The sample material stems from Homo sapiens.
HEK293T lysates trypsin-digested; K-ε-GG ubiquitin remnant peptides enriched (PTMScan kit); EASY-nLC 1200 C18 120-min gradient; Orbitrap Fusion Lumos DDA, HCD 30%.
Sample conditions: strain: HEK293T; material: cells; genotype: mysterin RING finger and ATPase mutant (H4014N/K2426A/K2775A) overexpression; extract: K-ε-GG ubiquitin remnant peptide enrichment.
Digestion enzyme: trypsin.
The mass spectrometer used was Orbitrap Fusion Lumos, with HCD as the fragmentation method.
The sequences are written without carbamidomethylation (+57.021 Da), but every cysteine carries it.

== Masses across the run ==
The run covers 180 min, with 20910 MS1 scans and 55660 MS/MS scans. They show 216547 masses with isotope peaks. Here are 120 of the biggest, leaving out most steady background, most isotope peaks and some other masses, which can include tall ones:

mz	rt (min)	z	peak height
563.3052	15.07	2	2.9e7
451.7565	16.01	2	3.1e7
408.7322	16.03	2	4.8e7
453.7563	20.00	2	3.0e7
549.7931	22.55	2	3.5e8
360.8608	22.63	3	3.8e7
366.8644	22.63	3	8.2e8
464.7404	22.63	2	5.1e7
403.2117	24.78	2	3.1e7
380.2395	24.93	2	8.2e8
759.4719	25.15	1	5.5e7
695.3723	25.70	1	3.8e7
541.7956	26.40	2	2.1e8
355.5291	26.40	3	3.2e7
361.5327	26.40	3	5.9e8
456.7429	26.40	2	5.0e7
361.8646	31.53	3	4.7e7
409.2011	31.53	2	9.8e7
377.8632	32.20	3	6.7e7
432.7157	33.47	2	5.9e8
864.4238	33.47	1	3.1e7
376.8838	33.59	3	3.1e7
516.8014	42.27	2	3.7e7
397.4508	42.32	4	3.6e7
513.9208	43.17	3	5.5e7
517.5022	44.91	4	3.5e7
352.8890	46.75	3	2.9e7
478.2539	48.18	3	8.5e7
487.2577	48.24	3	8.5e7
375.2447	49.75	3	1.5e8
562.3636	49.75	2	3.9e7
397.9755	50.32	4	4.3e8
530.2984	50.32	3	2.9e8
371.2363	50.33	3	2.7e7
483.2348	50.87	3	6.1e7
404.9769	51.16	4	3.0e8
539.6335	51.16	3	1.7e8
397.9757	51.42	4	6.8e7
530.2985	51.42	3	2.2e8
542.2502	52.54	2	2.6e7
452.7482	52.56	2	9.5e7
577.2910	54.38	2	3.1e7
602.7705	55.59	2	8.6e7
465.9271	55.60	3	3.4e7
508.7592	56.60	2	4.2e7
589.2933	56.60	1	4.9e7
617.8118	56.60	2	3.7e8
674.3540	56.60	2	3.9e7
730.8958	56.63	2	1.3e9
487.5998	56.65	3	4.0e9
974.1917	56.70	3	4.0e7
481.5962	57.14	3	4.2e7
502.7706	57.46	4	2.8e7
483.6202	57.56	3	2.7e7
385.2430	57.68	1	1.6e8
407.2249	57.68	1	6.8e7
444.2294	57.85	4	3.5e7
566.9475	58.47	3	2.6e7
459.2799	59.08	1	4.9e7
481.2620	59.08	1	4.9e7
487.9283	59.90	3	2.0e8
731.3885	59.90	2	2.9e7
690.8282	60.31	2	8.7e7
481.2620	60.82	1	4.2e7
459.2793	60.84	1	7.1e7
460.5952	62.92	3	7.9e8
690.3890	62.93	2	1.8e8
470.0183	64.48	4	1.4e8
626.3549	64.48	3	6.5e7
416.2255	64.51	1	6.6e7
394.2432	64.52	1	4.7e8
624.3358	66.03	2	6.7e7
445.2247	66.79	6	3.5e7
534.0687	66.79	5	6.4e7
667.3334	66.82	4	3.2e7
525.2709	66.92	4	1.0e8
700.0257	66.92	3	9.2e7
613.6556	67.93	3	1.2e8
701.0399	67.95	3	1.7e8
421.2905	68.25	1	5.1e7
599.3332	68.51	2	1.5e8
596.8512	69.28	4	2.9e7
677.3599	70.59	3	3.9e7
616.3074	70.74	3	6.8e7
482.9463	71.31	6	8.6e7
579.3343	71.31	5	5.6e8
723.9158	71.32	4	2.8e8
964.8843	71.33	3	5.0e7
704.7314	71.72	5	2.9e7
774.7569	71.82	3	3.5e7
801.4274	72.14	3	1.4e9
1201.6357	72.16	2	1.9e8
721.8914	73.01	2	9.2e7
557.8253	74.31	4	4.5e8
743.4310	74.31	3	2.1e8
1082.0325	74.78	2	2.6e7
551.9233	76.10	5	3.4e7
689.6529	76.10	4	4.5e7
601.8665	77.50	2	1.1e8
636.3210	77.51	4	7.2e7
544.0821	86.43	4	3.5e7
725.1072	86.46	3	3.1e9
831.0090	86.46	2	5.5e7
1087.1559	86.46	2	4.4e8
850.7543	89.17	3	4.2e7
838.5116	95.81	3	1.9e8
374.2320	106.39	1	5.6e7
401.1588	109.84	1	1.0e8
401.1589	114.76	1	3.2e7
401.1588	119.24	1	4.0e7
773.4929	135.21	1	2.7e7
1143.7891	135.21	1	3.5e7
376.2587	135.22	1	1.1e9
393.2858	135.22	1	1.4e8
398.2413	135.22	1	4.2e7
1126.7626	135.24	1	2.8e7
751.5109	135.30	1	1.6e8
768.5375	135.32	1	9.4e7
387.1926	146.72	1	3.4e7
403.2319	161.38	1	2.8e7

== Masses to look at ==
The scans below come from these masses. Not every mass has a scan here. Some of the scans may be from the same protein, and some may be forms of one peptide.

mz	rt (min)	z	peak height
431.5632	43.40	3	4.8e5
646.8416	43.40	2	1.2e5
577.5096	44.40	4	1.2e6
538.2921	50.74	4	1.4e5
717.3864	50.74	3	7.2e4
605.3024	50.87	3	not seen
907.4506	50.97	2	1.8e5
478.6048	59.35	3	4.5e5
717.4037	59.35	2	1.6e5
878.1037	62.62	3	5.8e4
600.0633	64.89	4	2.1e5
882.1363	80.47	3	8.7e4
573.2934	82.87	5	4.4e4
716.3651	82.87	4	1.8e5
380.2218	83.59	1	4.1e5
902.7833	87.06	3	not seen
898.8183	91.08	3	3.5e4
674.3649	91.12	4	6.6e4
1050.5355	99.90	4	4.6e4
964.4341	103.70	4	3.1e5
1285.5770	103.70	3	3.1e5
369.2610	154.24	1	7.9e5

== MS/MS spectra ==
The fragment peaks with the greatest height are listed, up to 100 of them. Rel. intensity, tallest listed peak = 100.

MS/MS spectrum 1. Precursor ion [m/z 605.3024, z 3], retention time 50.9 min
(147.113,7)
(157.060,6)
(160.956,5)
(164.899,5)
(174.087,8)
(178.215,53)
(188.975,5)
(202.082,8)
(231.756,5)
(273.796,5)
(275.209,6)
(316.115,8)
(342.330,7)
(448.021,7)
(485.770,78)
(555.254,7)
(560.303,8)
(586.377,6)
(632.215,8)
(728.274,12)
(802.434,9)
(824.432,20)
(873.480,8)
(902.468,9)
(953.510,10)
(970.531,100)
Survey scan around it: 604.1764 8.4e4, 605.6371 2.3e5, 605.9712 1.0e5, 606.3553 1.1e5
Identified fragments: {"y1 +K": 147.113, "y5": 560.303, "y6 +K(+114.04)": 802.434, "y7 +A": 873.480, "y8 +P": 970.531, "y8^2": 485.770, "b2 +NS": 202.082, "b6": 632.215, "y8-NH3": 953.510, "b7-NH3": 728.274, "a2": 174.087, "int(DEA)": 316.115}
Candidates, best first:
1) NSDEADLVPAK(+114.04)EANVK | good, 90%

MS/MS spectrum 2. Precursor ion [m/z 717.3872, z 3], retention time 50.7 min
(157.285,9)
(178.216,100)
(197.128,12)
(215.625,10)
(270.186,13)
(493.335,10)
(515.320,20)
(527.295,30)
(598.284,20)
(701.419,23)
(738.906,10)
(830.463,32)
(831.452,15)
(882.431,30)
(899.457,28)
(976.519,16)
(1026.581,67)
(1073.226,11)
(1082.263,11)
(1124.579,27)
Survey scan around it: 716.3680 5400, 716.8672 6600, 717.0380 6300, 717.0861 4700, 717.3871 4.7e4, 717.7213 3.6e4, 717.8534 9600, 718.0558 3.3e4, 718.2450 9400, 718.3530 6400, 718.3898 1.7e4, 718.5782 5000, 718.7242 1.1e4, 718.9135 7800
Identified fragments: {"y5": 515.320, "y7 +VS": 701.419, "y8 +E": 830.463, "y10 +PV": 1026.581, "b4": 527.295, "b7 +PEE": 882.431, "b8 +K(+114.04)": 1124.579, "int(PV)": 197.128, "int(PEEK(+114.04))": 598.284}
Candidates, best first:
1) ERIQPEEK(+114.04)PVEVSPAVTK | good, 90%

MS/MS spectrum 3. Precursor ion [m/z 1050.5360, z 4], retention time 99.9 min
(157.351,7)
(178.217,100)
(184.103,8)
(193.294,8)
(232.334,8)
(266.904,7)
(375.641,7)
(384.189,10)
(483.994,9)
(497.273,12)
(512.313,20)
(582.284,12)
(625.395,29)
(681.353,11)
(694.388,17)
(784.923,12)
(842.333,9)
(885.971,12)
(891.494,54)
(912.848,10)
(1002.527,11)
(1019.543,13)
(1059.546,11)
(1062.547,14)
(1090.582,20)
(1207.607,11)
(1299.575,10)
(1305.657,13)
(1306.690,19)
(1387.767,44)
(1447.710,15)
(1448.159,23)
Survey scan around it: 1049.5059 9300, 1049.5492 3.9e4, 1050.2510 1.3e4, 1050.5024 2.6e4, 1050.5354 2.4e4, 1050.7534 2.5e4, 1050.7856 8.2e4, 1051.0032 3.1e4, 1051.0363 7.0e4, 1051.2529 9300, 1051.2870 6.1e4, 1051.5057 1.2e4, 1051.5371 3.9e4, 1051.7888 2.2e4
Identified fragments: {"y5": 582.284, "y6 +V": 681.353, "y8 +PL": 891.494, "y9 +Q": 1019.543, "y10 +A": 1090.582, "y13 +PSL": 1387.767, "y13^2": 694.388, "y17^2": 885.971, "b5": 512.313, "b6 +L": 625.395, "y9-NH3": 1002.527, "y15-H2O^2": 784.923, "int(PSQA)": 384.189, "int(PSLAQ)": 497.273}
Candidates, best first:
1) IDLAVLLGK(+114.04)TPSTMENDSSNLDPSQAPSLAQPLVFSNSK | tentative, 60%
2) anything else | tentative, 40%

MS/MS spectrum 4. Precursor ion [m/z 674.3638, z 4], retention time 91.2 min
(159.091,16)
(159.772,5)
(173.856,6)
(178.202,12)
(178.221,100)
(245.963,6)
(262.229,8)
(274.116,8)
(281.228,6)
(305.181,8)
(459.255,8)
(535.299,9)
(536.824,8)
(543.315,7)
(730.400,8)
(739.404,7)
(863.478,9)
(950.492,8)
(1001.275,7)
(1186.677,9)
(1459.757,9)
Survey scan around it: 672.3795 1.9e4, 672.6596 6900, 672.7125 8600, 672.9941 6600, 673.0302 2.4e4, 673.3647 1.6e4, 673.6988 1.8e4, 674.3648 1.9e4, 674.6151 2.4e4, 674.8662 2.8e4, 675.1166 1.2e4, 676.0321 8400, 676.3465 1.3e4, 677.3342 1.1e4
Identified fragments: {"y3 +TGK": 305.181, "y8^2": 459.255, "y11 +GLV": 1186.677, "y13^2 +SW": 730.400, "b5": 535.299, "b9": 863.478, "W immonium": 159.091}
Candidates, best first:
1) VAHNILSGASWVSWGLVK(+114.04)GAEITGK | good, 90%

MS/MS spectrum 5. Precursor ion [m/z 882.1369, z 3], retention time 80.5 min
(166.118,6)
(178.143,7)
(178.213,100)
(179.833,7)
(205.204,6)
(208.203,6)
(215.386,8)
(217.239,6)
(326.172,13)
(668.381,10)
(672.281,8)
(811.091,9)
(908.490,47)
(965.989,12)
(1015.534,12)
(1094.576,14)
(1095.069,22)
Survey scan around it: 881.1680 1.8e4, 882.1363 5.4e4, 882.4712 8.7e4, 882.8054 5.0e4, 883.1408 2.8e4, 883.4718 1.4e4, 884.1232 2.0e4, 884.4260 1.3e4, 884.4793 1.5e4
Identified fragments: {"y14^2": 908.490, "y15^2 +D": 965.989, "y16^2 +V": 1015.534, "y18^2 +GT": 1094.576, "b3-H2O": 326.172, "y18^2 M+1": 1095.069}
Candidates, best first:
1) LTELGTVDPK(+114.04)NKYQELINDIAR | tentative, 40%
2) LTELGTVDPKNK(+114.04)YQELINDIAR | speculative, 15%
3) anything else | tentative, 45%

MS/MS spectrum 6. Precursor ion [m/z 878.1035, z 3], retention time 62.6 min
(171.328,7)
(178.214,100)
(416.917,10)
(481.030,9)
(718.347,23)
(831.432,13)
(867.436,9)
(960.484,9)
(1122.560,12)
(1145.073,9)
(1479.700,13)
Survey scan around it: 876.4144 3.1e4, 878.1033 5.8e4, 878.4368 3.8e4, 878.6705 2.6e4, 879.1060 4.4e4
Identified fragments: {"y6": 718.347, "y7 +I": 831.432, "y9 +YQ": 1122.560, "y12 +LED": 1479.700, "y20^2": 1145.073}
Candidates, best first:
1) K(+114.04)TATQTGHTLLEDYQIVDNSQR | tentative, 60%
2) anything else | tentative, 40%

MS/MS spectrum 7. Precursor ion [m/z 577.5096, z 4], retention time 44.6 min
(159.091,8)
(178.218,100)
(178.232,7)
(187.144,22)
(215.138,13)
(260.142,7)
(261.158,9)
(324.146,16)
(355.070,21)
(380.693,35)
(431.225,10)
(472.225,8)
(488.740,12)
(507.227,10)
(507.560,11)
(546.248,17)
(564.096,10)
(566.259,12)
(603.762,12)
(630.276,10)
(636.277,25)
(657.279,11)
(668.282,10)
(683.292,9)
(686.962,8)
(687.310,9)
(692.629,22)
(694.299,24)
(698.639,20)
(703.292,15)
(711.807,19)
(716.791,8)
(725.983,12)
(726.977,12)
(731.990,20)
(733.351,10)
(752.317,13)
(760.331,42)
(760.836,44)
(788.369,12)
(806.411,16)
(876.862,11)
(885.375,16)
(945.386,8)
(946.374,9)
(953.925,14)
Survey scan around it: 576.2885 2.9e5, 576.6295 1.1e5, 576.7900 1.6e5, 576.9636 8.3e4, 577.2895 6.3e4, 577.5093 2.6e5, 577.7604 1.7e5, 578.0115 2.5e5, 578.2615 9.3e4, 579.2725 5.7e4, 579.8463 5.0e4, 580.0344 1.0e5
Identified fragments: {"y2 +KN": 261.158, "y5 +K(+114.04)DD": 733.351, "y6^2 +K": 431.225, "y7^2 +D": 488.740, "y8^2 +D": 546.248, "y9^2 +D": 603.762, "y10^2 +E": 668.282, "y11^2 +S": 711.807, "y12^2 +P": 760.331, "y12^3": 507.227, "y14^2 +SY": 885.375, "y15^2 +H": 953.925, "y15^3": 636.277, "y17^3 +TW": 731.990, "b2 +LT": 215.138, "b6": 788.369, "y11-NH3^2": 703.292, "y14-NH3^2": 876.862, "y15-NH3^2": 945.386, "b11-H2O^2": 657.279, "a2": 187.144, "int(WH)": 324.146, "W immonium": 159.091, "y12^3 M+1": 507.560, "y12^2 M+1": 760.836}
Candidates, best first:
1) LTWHSYPSEDDDKK(+114.04)DDKN | fair, 75%
2) LTWHSYPSEDDDK(+114.04)KDDKN | speculative, 10%
3) LTWHSYPSEDDDKKDDK(+114.04)N | speculative, 10%

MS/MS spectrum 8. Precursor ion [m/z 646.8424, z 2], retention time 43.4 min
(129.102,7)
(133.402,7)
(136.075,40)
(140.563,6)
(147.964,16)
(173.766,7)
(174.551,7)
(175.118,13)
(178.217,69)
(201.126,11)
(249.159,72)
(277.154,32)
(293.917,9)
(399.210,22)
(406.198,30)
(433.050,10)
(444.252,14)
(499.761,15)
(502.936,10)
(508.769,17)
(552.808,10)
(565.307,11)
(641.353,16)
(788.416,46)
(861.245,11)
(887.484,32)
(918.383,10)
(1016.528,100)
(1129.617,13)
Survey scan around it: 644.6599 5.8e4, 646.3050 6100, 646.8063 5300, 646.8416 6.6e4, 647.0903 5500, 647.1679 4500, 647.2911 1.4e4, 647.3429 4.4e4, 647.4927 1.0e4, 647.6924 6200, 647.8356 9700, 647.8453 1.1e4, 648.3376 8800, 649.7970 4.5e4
Identified fragments: {"y1 +R": 175.118, "y3 +SH": 399.210, "y4 +K(+114.04)": 641.353, "y5 +F": 788.416, "y6 +V": 887.484, "y6^2": 444.252, "y7 +E": 1016.528, "y7^2": 508.769, "y8 +I": 1129.617, "y8^2": 565.307, "b2 +YI": 277.154, "b3 +E": 406.198, "y7-H2O^2": 499.761, "a2": 249.159, "Y immonium": 136.075}
Candidates, best first:
1) YIEVFK(+114.04)SHR | firm, 99%

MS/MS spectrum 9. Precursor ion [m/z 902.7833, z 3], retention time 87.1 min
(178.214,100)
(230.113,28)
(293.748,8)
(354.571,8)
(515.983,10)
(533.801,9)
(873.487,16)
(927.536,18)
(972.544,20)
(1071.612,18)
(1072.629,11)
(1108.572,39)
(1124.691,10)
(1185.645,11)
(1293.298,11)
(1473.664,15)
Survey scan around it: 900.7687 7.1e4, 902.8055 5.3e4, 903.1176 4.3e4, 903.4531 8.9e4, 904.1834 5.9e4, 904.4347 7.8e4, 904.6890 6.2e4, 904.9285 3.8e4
Identified fragments: {"y6": 873.487, "y7 +V": 972.544, "y8 +V": 1071.612}
Candidates, best first:
1) KVEEVLEEEEEEYVVEK(+114.04)VLDR | tentative, 60%
2) anything else | tentative, 40%

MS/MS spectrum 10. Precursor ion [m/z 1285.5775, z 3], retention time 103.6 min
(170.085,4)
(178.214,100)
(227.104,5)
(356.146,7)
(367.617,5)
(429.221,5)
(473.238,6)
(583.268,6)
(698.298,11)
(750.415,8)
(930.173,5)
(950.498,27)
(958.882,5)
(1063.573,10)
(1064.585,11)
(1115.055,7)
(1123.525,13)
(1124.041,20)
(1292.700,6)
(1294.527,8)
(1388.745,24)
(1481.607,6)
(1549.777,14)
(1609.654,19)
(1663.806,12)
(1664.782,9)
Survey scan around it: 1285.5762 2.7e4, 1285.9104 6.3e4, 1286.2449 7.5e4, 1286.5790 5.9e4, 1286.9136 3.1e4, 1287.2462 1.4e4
Identified fragments: {"y6": 750.415, "y8 +AE": 950.498, "y9 +I": 1063.573, "y12 +PDL": 1388.745, "y14 +DC": 1663.806, "y19^2": 1123.525, "b2 +WK(+114.04)": 429.221, "b10": 1294.527, "b12 +WE": 1609.654, "y4-NH3": 473.238, "int(EPE)": 356.146, "int(PEENL)": 583.268, "int(PEENLD)": 698.298, "y9 M+1": 1064.585}
Candidates, best first:
1) WK(+114.04)GFSDEDNTWEPEENLDCPDLIAEFLQSQK | good, 90%

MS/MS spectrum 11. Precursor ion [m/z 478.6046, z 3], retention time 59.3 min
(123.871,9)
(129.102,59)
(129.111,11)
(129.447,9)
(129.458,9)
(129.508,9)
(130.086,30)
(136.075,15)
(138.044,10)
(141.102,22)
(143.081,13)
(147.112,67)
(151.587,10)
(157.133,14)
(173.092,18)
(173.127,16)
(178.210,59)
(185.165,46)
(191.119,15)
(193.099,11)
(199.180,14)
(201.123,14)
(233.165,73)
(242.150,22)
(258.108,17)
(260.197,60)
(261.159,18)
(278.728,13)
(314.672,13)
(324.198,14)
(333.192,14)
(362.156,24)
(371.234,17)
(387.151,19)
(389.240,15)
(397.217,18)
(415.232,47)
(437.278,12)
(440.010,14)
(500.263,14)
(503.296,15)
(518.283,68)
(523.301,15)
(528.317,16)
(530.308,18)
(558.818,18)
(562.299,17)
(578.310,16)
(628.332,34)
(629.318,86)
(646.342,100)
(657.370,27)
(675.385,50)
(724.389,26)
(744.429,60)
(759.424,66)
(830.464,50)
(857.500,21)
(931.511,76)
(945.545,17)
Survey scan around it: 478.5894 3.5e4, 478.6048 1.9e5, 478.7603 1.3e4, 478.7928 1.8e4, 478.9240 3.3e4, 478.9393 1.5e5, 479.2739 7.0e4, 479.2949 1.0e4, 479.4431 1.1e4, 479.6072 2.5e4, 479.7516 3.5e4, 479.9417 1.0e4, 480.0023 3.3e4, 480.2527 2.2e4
Identified fragments: {"y1 +K": 147.112, "y2 +I": 260.197, "y3 +E": 389.240, "y4 +E": 518.283, "y5 +Q": 646.342, "y6 +L": 759.424, "y7 +A": 830.464, "y8 +T": 931.511, "b2 +LF": 261.159, "b3 +K(+114.04)": 503.296, "b5 +TA": 675.385, "y1-H2O": 129.102, "y1-NH3": 130.086, "y3-H2O": 371.234, "y5-H2O": 628.332, "y5-NH3": 629.318, "y5-H2O^2": 314.672, "b5-H2O": 657.370, "a2": 233.165, "int(TA)": 173.092, "int(LQ)": 242.150, "int(QE)": 258.108, "int(QEE)": 387.151, "int(K(+114.04)TA-H2O)": 397.217, "int(K(+114.04)TA)": 415.232, "int(K(+114.04)TAL)": 528.317, "int(FK(+114.04)TA)": 562.299}
Candidates, best first:
1) LFK(+114.04)TALQEEIK | firm, 99%

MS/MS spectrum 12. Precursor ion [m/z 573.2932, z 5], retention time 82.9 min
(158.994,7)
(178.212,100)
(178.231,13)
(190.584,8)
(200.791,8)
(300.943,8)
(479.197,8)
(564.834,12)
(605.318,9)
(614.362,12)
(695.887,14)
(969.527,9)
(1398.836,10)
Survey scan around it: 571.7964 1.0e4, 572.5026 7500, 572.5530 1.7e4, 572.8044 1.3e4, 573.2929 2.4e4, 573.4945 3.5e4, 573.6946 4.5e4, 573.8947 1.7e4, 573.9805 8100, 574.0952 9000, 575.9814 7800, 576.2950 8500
Identified fragments: {"y8^2": 564.834, "y9^2 +V": 614.362, "y10^2 +Y": 695.887}
Candidates, best first:
1) KVEEVLEEEEEEYVVEK(+114.04)VLDRR | tentative, 60%
2) anything else | tentative, 40%

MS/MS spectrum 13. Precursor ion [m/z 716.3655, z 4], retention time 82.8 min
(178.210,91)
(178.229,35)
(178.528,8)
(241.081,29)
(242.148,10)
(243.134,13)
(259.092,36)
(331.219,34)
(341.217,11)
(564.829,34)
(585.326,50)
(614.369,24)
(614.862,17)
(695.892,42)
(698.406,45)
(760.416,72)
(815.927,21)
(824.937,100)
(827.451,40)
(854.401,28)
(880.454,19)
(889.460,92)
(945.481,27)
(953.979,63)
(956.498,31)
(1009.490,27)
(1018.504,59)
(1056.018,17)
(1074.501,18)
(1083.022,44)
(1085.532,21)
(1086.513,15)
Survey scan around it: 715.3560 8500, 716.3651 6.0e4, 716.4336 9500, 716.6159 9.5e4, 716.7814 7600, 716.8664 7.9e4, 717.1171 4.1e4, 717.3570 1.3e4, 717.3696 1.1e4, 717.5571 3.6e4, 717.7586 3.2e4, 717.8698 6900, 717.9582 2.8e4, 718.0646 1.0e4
Identified fragments: {"y2 +RR": 331.219, "y8^2": 564.829, "y9^2 +V": 614.369, "y10^2 +Y": 695.892, "y11^2 +E": 760.416, "y12^2 +E": 824.937, "y13^2 +E": 889.460, "y14^2 +E": 953.979, "y15^2 +E": 1018.504, "y16^2 +E": 1083.022, "b5": 585.326, "b6 +L": 698.406, "b7 +E": 827.451, "b8 +E": 956.498, "b9 +E": 1085.532, "y12-H2O^2": 815.927, "y13-H2O^2": 880.454, "y14-NH3^2": 945.481, "y15-H2O^2": 1009.490, "y16-NH3^2": 1074.501, "int(EE-H2O)": 241.081, "int(LE)": 243.134, "int(EE)": 259.092}
Candidates, best first:
1) KVEEVLEEEEEEYVVEK(+114.04)VLDRR | firm, 99%

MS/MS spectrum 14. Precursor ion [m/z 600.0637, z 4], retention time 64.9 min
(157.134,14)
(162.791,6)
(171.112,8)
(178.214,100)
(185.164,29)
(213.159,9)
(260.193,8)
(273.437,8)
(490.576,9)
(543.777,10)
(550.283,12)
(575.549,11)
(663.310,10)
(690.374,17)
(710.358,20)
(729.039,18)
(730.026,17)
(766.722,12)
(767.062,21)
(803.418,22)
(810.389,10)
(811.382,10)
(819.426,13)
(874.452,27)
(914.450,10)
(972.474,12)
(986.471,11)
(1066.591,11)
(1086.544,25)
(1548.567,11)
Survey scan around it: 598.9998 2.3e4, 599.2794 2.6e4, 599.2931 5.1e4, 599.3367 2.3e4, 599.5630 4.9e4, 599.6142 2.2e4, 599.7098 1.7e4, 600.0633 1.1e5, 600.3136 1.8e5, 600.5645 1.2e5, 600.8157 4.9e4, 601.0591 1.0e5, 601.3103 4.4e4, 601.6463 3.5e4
Identified fragments: {"y2 +LK": 260.193, "y7": 803.418, "y8 +A": 874.452, "y10 +PD": 1086.544, "y10^2": 543.777, "y16^2": 914.450, "y18^3 +K(+114.04)D": 729.039, "y19^3 +L": 766.722, "b2 +VL": 213.159, "a2": 185.164, "y19^3 M+1": 767.062}
Candidates, best first:
1) VLK(+114.04)DSLHEKFPDAGEDELLK | tentative, 55%
2) VLKDSLHEK(+114.04)FPDAGEDELLK | speculative, 30%

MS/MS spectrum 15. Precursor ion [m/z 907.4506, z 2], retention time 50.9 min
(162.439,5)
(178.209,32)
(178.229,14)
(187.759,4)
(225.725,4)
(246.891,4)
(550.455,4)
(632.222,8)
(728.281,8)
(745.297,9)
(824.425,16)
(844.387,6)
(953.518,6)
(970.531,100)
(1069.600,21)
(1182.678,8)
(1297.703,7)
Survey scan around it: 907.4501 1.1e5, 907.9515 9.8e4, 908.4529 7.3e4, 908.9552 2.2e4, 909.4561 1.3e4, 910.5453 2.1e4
Identified fragments: {"y8": 970.531, "y9 +V": 1069.600, "y10 +L": 1182.678, "y11 +D": 1297.703, "b6": 632.222, "b7 +L": 745.297, "y8-NH3": 953.518, "b7-NH3": 728.281}
Candidates, best first:
1) NSDEADLVPAK(+114.04)EANVK | good, 85%
2) anything else | speculative, 15%

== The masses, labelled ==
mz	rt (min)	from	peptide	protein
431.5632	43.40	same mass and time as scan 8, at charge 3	YIEVFK(+114.04)SHR	HNRNPF
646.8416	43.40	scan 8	YIEVFK(+114.04)SHR	HNRNPF
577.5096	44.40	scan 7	LTWHSYPSEDDDKK(+114.04)DDKN (site uncertain)	CBX1
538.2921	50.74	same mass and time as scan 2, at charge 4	ERIQPEEK(+114.04)PVEVSPAVTK	SPART
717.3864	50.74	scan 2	ERIQPEEK(+114.04)PVEVSPAVTK	SPART
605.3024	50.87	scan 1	NSDEADLVPAK(+114.04)EANVK	CBX1
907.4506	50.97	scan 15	NSDEADLVPAK(+114.04)EANVK	CBX1
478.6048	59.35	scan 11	LFK(+114.04)TALQEEIK	IQGAP1 (or a close relative)
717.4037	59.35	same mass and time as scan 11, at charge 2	LFK(+114.04)TALQEEIK	IQGAP1 (or a close relative)
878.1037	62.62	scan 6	K(+114.04)TATQTGHTLLEDYQIVDNSQR (uncertain)	SPART, if the peptide is right
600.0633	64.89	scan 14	VLK(+114.04)DSLHEKFPDAGEDELLK (site uncertain)	IQGAP1
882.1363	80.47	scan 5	LTELGTVDPK(+114.04)NKYQELINDIAR (only a guess)	IQGAP1, if the peptide is right
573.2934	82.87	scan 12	KVEEVLEEEEEEYVVEK(+114.04)VLDRR (uncertain)	CBX1, if the peptide is right
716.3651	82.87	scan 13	KVEEVLEEEEEEYVVEK(+114.04)VLDRR	CBX1
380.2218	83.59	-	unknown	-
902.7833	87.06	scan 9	KVEEVLEEEEEEYVVEK(+114.04)VLDR (uncertain)	CBX1, if the peptide is right
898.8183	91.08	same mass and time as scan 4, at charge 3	VAHNILSGASWVSWGLVK(+114.04)GAEITGK	SPART
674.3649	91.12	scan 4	VAHNILSGASWVSWGLVK(+114.04)GAEITGK	SPART
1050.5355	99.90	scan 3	IDLAVLLGK(+114.04)TPSTMENDSSNLDPSQAPSLAQPLVFSNSK (uncertain)	UBAP2L, if the peptide is right
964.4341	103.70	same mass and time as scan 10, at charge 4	WK(+114.04)GFSDEDNTWEPEENLDCPDLIAEFLQSQK	CBX1
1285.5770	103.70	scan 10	WK(+114.04)GFSDEDNTWEPEENLDCPDLIAEFLQSQK	CBX1
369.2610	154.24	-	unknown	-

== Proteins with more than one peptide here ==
- Scans 1, 7, 10, 13 and 15: 4 peptides of Chromobox protein homolog 1 (CBX1, P83916). These scans cover residues 9-30, 42-72, 140-155 and 168-185 of its 185 residues. Scans 9 and 12 may belong here too.
- Scans 2 and 4: 2 peptides of Spartin (SPART, Q8N0X7). These scans cover residues 423-447 and 458-475 of its 666 residues. Scan 6 may belong here too.
- Scans 11 and 14: 2 peptides of Ras GTPase-activating-like protein IQGAP1 (IQGAP1, P46940). These scans cover residues 1025-1035 and 1166-1185 of its 1657 residues. 1 of the peptides could also come from a close relative. Scan 5 may belong here too.